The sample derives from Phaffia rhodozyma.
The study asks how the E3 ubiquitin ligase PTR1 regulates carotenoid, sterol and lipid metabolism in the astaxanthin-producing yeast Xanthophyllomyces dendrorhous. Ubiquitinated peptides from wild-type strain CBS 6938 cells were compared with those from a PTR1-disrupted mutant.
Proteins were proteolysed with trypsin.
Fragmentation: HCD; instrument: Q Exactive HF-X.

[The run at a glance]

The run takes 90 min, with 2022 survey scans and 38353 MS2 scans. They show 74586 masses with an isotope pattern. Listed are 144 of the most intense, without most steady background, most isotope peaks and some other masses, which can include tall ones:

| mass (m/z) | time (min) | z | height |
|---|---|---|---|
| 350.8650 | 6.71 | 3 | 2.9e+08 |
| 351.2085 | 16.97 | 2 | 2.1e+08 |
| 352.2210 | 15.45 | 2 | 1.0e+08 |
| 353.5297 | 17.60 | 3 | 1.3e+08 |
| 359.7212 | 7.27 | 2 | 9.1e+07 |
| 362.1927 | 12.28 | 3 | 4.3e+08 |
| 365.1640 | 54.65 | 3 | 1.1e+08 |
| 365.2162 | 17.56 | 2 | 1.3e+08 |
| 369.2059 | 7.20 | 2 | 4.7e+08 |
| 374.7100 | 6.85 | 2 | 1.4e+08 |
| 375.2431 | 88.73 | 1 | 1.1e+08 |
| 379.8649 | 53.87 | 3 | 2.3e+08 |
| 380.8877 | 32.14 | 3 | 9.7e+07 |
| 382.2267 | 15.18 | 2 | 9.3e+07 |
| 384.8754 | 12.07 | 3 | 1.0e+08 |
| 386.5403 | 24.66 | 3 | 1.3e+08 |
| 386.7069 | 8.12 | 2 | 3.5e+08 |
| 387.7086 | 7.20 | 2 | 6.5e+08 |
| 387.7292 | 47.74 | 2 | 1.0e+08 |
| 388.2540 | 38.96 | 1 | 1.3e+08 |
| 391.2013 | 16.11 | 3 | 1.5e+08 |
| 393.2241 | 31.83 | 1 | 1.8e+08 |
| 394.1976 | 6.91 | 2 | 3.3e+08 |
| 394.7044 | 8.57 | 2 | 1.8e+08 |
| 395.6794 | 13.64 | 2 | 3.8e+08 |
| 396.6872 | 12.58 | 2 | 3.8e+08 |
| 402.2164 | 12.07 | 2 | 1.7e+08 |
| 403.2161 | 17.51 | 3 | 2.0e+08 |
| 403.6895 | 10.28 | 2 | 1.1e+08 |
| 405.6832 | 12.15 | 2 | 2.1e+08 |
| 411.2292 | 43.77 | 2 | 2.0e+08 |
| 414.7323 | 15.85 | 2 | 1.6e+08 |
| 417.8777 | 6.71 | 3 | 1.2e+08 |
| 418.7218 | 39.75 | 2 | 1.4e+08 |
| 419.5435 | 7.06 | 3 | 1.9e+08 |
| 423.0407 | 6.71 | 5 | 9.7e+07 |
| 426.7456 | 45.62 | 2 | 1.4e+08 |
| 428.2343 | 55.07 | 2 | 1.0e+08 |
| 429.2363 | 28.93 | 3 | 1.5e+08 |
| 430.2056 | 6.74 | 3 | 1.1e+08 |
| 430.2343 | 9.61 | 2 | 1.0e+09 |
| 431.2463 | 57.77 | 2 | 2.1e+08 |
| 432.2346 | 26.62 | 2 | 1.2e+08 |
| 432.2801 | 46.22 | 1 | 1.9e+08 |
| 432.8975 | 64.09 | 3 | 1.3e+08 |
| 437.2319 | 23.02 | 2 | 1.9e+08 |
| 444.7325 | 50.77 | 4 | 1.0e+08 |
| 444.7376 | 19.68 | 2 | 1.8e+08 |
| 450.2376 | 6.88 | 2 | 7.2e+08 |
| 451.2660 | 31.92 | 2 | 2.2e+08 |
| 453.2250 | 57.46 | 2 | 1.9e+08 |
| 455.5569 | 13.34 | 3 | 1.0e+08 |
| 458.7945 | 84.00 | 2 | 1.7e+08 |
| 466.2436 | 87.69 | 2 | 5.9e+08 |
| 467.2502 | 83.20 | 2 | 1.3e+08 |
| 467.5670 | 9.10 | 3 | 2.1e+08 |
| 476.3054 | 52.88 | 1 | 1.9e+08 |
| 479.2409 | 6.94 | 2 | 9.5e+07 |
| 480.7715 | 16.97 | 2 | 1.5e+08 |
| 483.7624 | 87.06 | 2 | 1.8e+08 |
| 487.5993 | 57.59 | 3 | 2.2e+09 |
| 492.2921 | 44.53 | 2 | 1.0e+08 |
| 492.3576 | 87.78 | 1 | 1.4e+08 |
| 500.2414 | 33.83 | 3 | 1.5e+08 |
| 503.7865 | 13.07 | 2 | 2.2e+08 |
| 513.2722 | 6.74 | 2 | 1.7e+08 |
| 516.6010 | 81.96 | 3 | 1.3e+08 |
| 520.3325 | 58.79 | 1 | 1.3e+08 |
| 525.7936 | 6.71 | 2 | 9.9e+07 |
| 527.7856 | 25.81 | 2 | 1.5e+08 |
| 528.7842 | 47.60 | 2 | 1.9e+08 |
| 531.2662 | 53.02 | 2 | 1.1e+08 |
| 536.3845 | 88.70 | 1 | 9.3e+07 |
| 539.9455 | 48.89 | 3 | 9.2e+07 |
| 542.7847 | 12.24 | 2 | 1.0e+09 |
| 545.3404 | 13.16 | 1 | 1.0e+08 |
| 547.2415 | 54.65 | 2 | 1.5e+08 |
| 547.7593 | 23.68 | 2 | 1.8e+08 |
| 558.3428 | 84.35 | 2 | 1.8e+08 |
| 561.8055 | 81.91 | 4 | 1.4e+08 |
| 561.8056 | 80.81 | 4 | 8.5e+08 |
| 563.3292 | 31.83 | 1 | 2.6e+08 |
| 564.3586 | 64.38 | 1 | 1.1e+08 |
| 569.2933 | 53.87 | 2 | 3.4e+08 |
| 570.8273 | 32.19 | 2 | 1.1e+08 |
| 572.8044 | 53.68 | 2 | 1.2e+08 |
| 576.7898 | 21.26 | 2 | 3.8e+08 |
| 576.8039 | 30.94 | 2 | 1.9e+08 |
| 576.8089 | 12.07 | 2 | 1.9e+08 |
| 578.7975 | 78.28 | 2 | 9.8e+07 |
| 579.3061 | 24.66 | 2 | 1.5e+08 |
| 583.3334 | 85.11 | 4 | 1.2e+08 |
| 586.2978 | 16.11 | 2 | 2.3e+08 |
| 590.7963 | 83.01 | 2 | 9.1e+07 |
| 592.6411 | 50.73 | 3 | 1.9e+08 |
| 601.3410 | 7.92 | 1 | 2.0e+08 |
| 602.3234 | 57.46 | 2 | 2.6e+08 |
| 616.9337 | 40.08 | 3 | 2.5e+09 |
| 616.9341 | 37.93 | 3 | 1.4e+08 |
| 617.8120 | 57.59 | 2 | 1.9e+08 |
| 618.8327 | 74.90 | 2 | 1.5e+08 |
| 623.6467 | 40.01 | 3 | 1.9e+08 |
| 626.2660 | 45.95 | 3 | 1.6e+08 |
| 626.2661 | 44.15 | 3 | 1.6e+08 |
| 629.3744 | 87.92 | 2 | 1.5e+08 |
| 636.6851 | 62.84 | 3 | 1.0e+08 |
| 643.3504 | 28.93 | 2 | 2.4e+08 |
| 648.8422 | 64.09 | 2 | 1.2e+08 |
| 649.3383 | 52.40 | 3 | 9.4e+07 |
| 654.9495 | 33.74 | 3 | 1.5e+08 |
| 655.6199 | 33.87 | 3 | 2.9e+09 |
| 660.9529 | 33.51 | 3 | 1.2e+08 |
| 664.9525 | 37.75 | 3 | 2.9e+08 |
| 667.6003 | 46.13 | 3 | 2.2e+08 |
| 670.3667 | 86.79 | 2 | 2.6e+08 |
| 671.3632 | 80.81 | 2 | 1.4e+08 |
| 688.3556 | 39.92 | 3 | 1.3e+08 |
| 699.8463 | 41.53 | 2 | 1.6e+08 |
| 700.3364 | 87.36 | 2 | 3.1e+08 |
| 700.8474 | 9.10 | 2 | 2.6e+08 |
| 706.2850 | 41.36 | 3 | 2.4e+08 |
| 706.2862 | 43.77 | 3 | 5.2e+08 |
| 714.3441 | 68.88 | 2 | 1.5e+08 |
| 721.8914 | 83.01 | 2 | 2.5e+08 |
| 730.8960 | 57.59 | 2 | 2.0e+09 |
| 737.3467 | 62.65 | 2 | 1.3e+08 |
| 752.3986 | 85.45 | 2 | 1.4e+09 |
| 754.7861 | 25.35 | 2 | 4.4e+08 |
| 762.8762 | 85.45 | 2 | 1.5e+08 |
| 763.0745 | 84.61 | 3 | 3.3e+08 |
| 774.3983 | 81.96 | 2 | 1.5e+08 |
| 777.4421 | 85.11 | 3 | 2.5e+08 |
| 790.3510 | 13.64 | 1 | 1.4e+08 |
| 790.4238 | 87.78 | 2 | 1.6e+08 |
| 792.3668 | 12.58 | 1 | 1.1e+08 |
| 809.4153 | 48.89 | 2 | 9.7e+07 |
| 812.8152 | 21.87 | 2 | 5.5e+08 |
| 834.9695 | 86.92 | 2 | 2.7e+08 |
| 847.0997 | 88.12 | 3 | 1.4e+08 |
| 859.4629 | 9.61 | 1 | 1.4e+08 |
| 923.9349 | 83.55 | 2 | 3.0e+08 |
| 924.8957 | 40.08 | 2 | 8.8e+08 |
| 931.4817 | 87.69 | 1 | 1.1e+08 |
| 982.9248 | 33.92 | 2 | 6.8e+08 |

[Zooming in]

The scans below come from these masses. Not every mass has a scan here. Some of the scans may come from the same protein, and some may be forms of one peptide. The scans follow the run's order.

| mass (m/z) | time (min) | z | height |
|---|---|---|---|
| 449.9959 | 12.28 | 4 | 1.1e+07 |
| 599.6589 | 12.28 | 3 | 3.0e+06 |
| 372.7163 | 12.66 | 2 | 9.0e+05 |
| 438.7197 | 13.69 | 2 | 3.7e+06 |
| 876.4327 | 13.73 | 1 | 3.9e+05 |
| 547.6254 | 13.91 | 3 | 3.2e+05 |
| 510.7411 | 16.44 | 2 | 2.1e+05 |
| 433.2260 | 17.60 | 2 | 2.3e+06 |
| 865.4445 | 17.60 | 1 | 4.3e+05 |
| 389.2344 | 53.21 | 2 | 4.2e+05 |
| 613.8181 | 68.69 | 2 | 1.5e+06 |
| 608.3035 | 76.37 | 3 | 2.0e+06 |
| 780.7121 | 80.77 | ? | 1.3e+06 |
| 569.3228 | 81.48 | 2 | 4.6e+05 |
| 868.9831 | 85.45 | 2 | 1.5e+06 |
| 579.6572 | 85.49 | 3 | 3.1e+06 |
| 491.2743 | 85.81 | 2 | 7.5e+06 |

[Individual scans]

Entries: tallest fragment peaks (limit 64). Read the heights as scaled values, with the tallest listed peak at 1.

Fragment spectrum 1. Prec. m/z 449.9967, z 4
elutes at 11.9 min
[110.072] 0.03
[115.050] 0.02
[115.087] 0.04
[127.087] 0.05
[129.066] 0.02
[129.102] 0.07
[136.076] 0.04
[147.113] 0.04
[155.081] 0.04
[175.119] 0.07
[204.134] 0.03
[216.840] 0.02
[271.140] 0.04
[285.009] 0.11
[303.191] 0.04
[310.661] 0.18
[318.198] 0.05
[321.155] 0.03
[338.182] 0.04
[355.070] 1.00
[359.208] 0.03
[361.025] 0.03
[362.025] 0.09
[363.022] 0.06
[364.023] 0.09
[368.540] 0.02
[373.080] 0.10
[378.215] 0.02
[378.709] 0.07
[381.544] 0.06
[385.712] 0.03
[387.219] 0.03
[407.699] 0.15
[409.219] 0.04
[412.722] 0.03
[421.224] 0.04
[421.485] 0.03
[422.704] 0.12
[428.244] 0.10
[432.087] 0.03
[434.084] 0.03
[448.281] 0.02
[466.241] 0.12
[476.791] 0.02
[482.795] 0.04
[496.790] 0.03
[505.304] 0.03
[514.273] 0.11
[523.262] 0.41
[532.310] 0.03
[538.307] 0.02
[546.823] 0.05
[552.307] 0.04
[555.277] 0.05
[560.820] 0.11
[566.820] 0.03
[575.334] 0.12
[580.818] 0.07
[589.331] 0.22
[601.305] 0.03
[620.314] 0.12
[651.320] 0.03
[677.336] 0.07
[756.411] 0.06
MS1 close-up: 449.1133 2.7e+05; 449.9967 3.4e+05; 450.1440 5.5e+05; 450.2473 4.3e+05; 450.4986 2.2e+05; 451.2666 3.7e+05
What each peak is: {"imm(Y)": 136.076, "y1": 175.119, "y6++": 310.661, "y2-NH3": 321.155, "y2": 338.182, "y3": 409.219, "y4": 466.241, "b8++": 496.790, "y5": 523.262, "b9-NH3++": 552.307, "b9++": 560.820, "b10-NH3++": 580.818, "b10++": 589.331, "y6": 620.314, "y7": 677.336}
Best candidate: RPTRPAK(+114.04)AQGPGGAYR
Estimated confidence: 99%
Protein: 40s ribosomal protein s10 (A0A0F7SJT0, Phaffia rhodozyma)

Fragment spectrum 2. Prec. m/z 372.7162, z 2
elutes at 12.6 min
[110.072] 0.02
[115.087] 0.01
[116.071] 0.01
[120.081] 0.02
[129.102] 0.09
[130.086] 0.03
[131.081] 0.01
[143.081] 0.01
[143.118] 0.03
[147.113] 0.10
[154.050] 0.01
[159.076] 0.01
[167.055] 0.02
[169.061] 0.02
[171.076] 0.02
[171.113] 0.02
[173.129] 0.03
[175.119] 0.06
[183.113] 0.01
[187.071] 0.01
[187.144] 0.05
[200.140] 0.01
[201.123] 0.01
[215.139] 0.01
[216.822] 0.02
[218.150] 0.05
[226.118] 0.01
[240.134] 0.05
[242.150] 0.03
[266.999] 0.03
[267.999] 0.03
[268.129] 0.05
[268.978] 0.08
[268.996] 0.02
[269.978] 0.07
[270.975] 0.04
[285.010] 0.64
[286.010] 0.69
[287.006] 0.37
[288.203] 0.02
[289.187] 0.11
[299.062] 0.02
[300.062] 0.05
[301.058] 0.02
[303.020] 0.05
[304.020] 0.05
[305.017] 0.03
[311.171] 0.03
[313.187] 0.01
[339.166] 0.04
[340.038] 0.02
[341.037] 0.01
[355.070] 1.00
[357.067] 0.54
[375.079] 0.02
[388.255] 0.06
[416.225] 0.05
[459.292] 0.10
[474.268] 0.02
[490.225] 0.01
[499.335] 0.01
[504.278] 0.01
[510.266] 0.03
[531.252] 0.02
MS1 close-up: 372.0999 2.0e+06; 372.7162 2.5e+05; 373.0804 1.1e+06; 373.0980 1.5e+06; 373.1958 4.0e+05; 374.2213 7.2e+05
What each peak is: {"y1-H2O": 129.102, "y1-NH3": 130.086, "y1": 147.113, "a2": 159.076, "b2-H2O": 169.061, "b2": 187.071, "y2-H2O": 200.140, "y2-NH3": 201.123, "y2": 218.150, "b3-H2O": 268.129, "y3": 289.187, "b4-H2O": 339.166, "y4": 388.255, "y5": 459.292}
Best candidate: EGVAVAAK
Estimated confidence: 90%
Protein: 40s ribosomal protein s10 (A0A0F7SJT0, Phaffia rhodozyma)

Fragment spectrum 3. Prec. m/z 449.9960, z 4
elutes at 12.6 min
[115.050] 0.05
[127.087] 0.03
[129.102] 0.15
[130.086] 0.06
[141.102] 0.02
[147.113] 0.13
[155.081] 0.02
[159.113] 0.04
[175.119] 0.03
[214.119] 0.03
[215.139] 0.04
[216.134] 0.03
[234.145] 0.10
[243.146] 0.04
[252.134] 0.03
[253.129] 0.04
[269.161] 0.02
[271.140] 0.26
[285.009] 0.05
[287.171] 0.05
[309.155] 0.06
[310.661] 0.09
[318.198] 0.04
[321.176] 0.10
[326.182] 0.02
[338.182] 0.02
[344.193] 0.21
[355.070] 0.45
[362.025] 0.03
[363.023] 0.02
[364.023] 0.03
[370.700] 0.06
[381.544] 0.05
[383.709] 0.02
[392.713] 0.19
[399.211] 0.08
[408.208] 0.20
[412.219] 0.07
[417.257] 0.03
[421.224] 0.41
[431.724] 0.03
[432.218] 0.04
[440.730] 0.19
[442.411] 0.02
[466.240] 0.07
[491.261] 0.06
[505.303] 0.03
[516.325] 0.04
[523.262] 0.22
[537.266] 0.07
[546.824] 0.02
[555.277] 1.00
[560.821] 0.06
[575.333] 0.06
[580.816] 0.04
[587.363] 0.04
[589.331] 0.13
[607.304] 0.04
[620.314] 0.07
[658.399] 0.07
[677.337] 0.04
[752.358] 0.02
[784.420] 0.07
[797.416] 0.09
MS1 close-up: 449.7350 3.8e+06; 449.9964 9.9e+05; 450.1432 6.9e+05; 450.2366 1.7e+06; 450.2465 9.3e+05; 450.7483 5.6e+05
The same precursor as scan 1. Recurring here: that scan's b10++, y1, y2, y4, y5, y6, y6++ and y7.
What each peak is: {"y1": 175.119, "y6++": 310.661, "y2": 338.182, "y4": 466.240, "y5": 523.262, "b9++": 560.821, "b10-NH3++": 580.816, "b10++": 589.331, "y6": 620.314, "y7": 677.337}
Best candidate: RPTRPAK(+114.04)AQGPGGAYR
Estimated confidence: 90%
Protein: 40s ribosomal protein s10 (A0A0F7SJT0, Phaffia rhodozyma)

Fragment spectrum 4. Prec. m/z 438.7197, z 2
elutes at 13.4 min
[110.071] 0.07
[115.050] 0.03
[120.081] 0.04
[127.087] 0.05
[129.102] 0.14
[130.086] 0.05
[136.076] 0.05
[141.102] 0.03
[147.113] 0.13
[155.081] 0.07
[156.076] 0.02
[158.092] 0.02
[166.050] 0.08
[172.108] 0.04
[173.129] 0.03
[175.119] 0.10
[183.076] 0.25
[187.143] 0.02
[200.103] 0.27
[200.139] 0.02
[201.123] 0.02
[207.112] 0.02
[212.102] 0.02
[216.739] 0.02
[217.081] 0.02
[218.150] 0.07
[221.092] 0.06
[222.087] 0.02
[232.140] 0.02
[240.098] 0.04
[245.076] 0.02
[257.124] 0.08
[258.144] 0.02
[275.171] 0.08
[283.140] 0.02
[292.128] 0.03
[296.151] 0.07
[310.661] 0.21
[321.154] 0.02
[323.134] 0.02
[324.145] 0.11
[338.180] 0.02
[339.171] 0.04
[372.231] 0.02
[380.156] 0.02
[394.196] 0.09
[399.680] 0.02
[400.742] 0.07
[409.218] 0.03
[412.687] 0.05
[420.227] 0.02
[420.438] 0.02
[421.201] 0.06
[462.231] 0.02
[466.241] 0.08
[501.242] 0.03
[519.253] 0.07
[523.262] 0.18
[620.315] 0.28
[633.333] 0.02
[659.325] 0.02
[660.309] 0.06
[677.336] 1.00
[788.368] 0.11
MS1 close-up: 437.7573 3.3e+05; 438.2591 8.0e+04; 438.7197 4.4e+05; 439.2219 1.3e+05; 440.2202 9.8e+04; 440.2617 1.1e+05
Relative to scan 3, the neutral mass is about 920.53 Da lighter. The peaks in common include scan 3's y1, y2, y4, y5, y6, y6++ and y7.
What each peak is: {"int GG": 115.050, "int GP-CO": 127.087, "imm(Y)": 136.076, "int GP": 155.081, "y1-NH3": 158.092, "a2": 172.108, "y1": 175.119, "b2-NH3": 183.076, "b2": 200.103, "int GPG": 212.102, "b3-NH3": 240.098, "b3": 257.124, "int QGP": 283.140, "int GAY": 292.128, "y6++": 310.661, "y2-NH3": 321.154, "y2": 338.180, "y7++": 339.171, "y3": 409.218, "y4": 466.241, "y5": 523.262, "y6": 620.315, "y7-NH3": 660.309, "y7": 677.336, "y8-NH3": 788.368}
Best candidate: AQGPGGAYR
Estimated confidence: 99%
Protein: 40s ribosomal protein s10 (A0A0F7SJT0, Phaffia rhodozyma)

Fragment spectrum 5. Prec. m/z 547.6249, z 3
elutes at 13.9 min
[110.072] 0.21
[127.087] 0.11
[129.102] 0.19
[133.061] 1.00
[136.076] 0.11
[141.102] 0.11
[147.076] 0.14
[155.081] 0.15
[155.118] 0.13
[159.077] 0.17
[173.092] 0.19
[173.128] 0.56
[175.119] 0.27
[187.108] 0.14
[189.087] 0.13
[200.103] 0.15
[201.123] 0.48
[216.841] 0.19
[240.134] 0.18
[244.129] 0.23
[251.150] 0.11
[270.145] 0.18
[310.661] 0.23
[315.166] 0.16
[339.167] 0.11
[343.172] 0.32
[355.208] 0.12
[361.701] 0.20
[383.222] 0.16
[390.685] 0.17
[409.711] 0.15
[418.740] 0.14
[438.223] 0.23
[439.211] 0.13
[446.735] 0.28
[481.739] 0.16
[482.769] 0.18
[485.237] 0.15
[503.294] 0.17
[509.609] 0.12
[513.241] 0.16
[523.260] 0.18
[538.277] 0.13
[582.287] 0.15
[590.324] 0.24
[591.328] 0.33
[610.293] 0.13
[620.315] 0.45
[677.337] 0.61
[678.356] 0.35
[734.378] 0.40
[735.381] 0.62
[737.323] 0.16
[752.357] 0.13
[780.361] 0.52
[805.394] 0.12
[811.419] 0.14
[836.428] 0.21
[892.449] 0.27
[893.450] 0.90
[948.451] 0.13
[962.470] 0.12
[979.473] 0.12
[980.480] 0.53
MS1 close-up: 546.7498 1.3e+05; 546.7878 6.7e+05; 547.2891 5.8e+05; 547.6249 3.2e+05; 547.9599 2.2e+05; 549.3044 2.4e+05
Compared with scan 3, this peptide measures about 156.10 Da lighter. Recurring here: that scan's y1, y5, y6, y6++ and y7. Moved by the same mass, divided by the ion's charge: that scan's b9++ to 482.769 (b8++ here).
What each peak is: {"imm(Y)": 136.076, "y1": 175.119, "y6++": 310.661, "b3": 355.208, "b6++": 383.222, "b7++": 418.740, "b8++": 482.769, "y5": 523.260, "y6": 620.315, "y7": 677.337, "y8": 805.394}
Best candidate: PTRPAK(+114.04)AQGPGGAYR
Estimated confidence: 99%
Protein: 40s ribosomal protein s10 (A0A0F7SJT0, Phaffia rhodozyma)

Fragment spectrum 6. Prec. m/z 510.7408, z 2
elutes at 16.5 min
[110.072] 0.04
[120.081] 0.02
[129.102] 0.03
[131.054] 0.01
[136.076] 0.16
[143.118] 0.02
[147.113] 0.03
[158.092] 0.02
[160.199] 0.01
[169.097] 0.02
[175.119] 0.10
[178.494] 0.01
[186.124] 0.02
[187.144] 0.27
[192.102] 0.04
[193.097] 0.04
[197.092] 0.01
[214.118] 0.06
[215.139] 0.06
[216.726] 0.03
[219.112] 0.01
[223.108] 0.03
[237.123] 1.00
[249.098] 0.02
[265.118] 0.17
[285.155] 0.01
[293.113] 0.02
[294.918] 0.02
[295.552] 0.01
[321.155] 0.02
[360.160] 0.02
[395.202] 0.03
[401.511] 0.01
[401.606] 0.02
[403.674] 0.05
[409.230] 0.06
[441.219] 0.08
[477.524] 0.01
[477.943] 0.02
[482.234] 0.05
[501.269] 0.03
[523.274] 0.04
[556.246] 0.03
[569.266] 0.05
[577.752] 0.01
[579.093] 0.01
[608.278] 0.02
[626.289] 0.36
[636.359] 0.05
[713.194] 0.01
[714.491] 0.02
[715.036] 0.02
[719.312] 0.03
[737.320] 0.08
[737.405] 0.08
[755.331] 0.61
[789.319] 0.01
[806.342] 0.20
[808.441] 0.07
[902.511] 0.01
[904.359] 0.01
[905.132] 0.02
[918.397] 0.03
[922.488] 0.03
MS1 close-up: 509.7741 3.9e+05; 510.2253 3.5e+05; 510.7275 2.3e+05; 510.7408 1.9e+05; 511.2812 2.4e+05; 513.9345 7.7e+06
What each peak is: {"imm(H)": 110.072, "imm(Y)": 136.076, "y1-NH3": 158.092, "y1": 175.119, "a2": 187.144, "b2": 215.139, "y5++": 360.160, "y6++": 403.674, "y3": 441.219, "y4": 556.246, "y5": 719.312, "y6-NH3": 789.319, "y6": 806.342}
Best candidate: TLSYDHER
Estimated confidence: 85%
Protein: Afadin/alpha-actinin-binding (A0A0F7SEI9, Phaffia rhodozyma)
Another precursor seems to contribute: VNATLNPHR, charge 2, m/z 511.28; its peaks: b2 214.118, b3 285.155, y3 409.230, y4 523.274, y5 636.359, y6 737.405, y7 808.441, y8 922.488

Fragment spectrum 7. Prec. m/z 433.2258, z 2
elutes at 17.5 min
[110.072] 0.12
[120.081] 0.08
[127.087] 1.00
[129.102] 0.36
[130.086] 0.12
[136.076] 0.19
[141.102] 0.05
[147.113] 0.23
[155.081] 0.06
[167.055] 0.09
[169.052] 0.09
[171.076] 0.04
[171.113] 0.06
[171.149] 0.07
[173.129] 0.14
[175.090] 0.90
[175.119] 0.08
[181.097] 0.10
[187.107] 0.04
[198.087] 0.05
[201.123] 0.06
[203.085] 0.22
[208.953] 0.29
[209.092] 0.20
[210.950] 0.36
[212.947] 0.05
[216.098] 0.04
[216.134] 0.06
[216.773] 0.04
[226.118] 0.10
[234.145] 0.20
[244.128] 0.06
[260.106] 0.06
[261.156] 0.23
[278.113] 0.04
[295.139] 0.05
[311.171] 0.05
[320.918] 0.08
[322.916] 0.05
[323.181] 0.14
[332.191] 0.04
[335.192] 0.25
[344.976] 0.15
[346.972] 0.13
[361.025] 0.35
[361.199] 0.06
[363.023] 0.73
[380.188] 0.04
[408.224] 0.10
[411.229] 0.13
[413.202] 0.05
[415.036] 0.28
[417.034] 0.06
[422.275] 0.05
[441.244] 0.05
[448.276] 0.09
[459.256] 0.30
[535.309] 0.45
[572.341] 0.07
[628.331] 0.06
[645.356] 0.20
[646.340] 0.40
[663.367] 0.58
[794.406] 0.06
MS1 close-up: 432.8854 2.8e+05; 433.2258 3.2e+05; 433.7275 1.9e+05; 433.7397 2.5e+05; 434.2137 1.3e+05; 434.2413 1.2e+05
What each peak is: {"y1-H2O": 129.102, "y1-NH3": 130.086, "y1": 147.113, "a2": 175.090, "b2": 203.085, "y2-H2O": 216.134, "y2": 234.145, "y6-H2O++": 323.181, "y3": 335.192, "y4": 448.276, "y5": 535.309, "y6-H2O": 645.356, "y6-NH3": 646.340, "y6": 663.367, "y7": 794.406}
Best candidate: AMQSLTSK
Estimated confidence: 99%
Protein: 40s ribosomal protein s10 (A0A0F7SJT0, Phaffia rhodozyma)

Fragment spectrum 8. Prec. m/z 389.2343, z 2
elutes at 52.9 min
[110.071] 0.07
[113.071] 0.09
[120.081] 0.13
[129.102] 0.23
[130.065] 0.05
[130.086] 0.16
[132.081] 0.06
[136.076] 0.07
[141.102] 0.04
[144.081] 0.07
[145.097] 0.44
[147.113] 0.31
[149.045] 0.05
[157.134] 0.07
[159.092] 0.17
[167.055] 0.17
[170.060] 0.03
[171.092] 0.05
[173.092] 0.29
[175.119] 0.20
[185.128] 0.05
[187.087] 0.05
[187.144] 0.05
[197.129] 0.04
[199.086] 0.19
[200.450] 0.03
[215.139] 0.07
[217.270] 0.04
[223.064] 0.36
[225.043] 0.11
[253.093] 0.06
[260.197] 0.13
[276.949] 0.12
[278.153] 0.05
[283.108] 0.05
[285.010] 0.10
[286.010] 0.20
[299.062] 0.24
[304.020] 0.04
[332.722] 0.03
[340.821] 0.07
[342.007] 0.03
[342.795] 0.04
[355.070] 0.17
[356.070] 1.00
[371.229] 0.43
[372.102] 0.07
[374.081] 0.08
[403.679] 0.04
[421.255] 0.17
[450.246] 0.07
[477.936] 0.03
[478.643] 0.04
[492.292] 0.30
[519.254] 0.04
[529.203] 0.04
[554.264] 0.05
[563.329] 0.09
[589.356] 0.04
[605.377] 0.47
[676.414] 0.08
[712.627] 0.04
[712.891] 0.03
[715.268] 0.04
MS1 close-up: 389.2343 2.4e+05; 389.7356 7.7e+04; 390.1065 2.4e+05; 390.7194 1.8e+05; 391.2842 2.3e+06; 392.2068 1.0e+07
What each peak is: {"imm(F)": 120.081, "a2": 145.097, "b2": 173.092, "y1": 175.119, "y3": 421.255, "y4": 492.292, "y5": 605.377, "y6": 676.414}
Best candidate: TALAFVR
Estimated confidence: 99%
Protein: Afadin/alpha-actinin-binding (A0A0F7SEI9, Phaffia rhodozyma)

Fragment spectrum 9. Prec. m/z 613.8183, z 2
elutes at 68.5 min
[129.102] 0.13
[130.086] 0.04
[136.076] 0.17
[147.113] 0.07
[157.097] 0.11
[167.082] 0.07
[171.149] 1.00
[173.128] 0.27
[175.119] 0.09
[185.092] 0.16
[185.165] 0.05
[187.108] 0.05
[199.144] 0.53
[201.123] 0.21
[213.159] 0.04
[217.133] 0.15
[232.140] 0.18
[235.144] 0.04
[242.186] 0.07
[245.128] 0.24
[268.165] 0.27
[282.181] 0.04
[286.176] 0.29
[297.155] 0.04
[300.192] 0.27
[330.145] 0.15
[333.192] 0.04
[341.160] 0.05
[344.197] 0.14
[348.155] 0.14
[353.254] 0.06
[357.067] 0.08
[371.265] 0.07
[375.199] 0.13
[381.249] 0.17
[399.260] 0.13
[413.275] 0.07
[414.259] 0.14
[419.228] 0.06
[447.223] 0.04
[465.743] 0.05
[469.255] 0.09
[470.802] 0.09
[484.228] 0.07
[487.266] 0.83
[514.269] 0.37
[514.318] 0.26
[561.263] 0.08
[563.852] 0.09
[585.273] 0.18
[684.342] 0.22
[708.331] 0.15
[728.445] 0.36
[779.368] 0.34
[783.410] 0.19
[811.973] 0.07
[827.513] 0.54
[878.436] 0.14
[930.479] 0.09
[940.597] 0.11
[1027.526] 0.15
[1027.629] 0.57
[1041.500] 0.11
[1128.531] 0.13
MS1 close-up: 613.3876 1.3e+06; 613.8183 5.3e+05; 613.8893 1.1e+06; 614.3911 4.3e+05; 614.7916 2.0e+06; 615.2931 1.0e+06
What each peak is: no ion series assigned
Best candidate: unidentified
Some peaks fit a peptide that may have been co-isolated: VVSIVIKPGWK, charge 2, m/z 613.39; its peaks: y1 147.113, b2 199.144, b3 286.176, y2 333.192, b4 399.260, y4 487.266, y6 728.445, y7 827.513, y8 940.597, y9 1027.629

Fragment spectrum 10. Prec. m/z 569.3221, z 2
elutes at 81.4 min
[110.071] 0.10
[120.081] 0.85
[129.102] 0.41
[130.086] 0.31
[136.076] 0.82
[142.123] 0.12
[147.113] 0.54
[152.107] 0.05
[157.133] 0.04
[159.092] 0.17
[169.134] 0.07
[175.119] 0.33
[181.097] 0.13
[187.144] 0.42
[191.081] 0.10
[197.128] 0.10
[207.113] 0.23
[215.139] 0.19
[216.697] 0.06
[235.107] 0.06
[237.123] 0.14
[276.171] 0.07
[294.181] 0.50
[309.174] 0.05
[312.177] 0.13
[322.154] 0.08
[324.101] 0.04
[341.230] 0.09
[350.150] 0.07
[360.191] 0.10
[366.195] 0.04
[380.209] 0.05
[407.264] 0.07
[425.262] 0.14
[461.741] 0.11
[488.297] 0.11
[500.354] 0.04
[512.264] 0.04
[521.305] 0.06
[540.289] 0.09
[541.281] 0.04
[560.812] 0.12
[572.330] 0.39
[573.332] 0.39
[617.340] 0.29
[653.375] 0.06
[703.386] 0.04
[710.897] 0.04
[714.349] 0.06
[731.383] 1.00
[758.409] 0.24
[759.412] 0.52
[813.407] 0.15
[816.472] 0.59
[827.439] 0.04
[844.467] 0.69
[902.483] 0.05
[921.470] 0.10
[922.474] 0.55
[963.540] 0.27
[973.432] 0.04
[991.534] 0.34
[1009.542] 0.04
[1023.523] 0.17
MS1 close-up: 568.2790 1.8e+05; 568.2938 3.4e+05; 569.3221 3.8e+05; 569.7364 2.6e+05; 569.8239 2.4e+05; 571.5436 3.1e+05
What each peak is: {"imm(F)": 120.081, "y1-H2O": 129.102, "y1-NH3": 130.086, "y1": 147.113, "y2-H2O": 276.171, "y2": 294.181, "b5++": 309.174, "b3": 341.230, "b6++": 366.195, "y3": 407.264, "b4": 488.297, "y4": 521.305, "precursor-NH3++": 560.812, "b5": 617.340, "a6": 703.386, "b6-NH3": 714.349, "b6": 731.383, "a7": 816.472, "b7-NH3": 827.439, "b7": 844.467, "a8": 963.540, "b8": 991.534}
Best candidate: RAIFENLFK
Estimated confidence: 99%
Protein: 40s ribosomal protein s10 (A0A0F7SJT0, Phaffia rhodozyma)
Another precursor seems to contribute: YC(+57.02)C(+57.02)LFFAR, charge 2, m/z 568.75; its peaks: y1 175.119, b2 324.101, y4 540.289, y5 653.375, y6 813.407, y7 973.432

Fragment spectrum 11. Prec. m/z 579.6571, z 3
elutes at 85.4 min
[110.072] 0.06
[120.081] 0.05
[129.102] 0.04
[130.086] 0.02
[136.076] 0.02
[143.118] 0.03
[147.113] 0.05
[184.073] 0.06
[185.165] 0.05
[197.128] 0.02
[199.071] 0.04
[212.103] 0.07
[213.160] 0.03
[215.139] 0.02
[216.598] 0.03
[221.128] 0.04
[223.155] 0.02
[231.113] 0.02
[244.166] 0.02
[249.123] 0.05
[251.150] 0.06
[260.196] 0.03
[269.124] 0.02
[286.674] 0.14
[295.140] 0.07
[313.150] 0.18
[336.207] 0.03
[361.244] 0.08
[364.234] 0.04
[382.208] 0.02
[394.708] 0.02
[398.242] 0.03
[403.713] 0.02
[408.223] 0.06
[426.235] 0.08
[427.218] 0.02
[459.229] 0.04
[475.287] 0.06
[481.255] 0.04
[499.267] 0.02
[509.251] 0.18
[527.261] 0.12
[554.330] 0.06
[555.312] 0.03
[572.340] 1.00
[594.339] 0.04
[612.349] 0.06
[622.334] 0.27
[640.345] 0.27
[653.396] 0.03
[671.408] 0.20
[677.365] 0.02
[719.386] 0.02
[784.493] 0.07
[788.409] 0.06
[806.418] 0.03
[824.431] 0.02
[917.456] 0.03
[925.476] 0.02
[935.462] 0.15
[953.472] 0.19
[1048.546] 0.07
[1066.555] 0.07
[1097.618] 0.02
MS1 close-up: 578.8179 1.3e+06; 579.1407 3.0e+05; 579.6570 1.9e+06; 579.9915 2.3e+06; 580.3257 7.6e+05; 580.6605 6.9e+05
What each peak is: {"imm(H)": 110.072, "imm(F)": 120.081, "y1-H2O": 129.102, "y1-NH3": 130.086, "y1": 147.113, "int IV-CO": 185.165, "int VP": 197.128, "int PN": 212.103, "int IV": 213.160, "int TL": 215.139, "int LH-CO": 223.155, "a2": 249.123, "int LH": 251.150, "y2": 260.196, "y5++": 286.674, "int PNT-H2O": 295.140, "int PNT": 313.150, "y6++": 336.207, "y3": 361.244, "int LHL": 364.234, "b7-H2O++": 403.713, "int PNTL": 426.235, "int LPSE": 427.218, "y4": 475.287, "a4": 499.267, "b4-H2O": 509.251, "b4": 527.261, "y5-H2O": 554.330, "y5-NH3": 555.312, "y5": 572.340, "a5": 612.349, "b5-H2O": 622.334, "b5": 640.345, "y6-H2O": 653.396, "y6": 671.408, "b6-H2O": 719.386, "y7": 784.493, "b7-H2O": 806.418, "b7": 824.431, "a8": 925.476, "b8-H2O": 935.462, "b8": 953.472, "b9-H2O": 1048.546, "b9": 1066.555, "y10": 1097.618}
Best candidate: EFLHLPSEIVPNTLK
Estimated confidence: 99%
Protein: 40s ribosomal protein s10 (A0A0F7SJT0, Phaffia rhodozyma)

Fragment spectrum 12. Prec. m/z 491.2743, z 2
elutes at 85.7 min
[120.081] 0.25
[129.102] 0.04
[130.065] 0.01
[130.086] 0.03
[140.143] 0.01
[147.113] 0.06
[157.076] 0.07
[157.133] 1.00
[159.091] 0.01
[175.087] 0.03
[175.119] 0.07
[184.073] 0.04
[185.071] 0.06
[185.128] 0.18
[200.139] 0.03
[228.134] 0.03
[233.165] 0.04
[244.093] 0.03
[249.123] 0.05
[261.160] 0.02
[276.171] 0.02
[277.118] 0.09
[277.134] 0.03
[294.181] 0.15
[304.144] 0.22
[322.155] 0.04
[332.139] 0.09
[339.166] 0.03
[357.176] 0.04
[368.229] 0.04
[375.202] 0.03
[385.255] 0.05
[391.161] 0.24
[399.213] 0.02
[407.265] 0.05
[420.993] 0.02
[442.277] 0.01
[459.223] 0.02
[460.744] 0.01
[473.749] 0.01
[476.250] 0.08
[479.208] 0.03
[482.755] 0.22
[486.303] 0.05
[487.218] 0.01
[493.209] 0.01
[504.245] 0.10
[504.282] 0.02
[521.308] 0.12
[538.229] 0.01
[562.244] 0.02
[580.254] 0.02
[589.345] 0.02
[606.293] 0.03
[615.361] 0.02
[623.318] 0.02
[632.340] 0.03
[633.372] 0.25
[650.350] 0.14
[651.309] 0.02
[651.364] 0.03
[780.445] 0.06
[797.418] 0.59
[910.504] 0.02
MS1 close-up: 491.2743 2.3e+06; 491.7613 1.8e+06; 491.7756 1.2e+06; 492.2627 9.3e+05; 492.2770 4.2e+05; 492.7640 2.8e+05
Against scan 10, this peptide measures about 156.10 Da lighter. Recurring here: that scan's y1, y2, y3 and y4. Moved by the same mass: that scan's b3 to 185.128 (b2 here).
What each peak is: {"imm(F)": 120.081, "y1-H2O": 129.102, "y1-NH3": 130.086, "y1": 147.113, "a2": 157.133, "b2": 185.128, "int NL-CO": 200.139, "int NL": 228.134, "int EN": 244.093, "int FE-CO": 249.123, "y4++": 261.160, "y2-H2O": 276.171, "int FE": 277.118, "y2": 294.181, "int ENL-H2O": 339.166, "int ENL": 357.176, "int NLF": 375.202, "int FEN": 391.161, "y6++": 399.213, "y3": 407.265, "precursor-NH3++": 482.755, "int IFEN": 504.245, "y4-NH3": 504.282, "y4": 521.308, "y5-H2O": 632.340, "y5": 650.350, "y6": 797.418, "y7": 910.504}
Best candidate: AIFENLFK
Estimated confidence: 99%
Protein: 40s ribosomal protein s10 (A0A0F7SJT0, Phaffia rhodozyma)

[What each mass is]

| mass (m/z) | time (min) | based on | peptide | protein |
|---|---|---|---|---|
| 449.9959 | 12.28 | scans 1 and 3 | RPTRPAK(+114.04)AQGPGGAYR | 40s ribosomal protein s10 (A0A0F7SJT0) |
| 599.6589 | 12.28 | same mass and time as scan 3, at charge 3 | RPTRPAK(+114.04)AQGPGGAYR | 40s ribosomal protein s10 (A0A0F7SJT0) |
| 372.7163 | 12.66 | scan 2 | EGVAVAAK | 40s ribosomal protein s10 (A0A0F7SJT0) |
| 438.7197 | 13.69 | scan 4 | AQGPGGAYR | 40s ribosomal protein s10 (A0A0F7SJT0) |
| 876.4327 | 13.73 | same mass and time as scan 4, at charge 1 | AQGPGGAYR | 40s ribosomal protein s10 (A0A0F7SJT0) |
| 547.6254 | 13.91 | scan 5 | PTRPAK(+114.04)AQGPGGAYR | 40s ribosomal protein s10 (A0A0F7SJT0) |
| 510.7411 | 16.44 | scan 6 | TLSYDHER | Afadin/alpha-actinin-binding (A0A0F7SEI9) |
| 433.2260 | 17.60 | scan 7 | AMQSLTSK | 40s ribosomal protein s10 (A0A0F7SJT0) |
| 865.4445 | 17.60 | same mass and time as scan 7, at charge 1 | AMQSLTSK | 40s ribosomal protein s10 (A0A0F7SJT0) |
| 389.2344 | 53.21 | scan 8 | TALAFVR | Afadin/alpha-actinin-binding (A0A0F7SEI9) |
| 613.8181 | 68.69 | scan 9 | unassigned | - |
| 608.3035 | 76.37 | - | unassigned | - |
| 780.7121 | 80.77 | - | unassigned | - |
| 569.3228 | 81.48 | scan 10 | RAIFENLFK | 40s ribosomal protein s10 (A0A0F7SJT0) |
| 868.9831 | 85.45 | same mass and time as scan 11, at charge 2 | EFLHLPSEIVPNTLK | 40s ribosomal protein s10 (A0A0F7SJT0) |
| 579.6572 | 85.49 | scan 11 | EFLHLPSEIVPNTLK | 40s ribosomal protein s10 (A0A0F7SJT0) |
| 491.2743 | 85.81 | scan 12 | AIFENLFK | 40s ribosomal protein s10 (A0A0F7SJT0) |

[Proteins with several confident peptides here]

- Scans 1, 2, 3, 4, 5, 7, 10, 11 and 12: 8 peptides of 40s ribosomal protein s10 (A0A0F7SJT0, Phaffia rhodozyma). These scans cover residues 110-126, 147-154 and 180-210 of its 241 residues.
- Scans 6 and 8: 2 peptides of Afadin/alpha-actinin-binding (A0A0F7SEI9, Phaffia rhodozyma). These scans cover residues 104-111 and 163-169 of its 641 residues.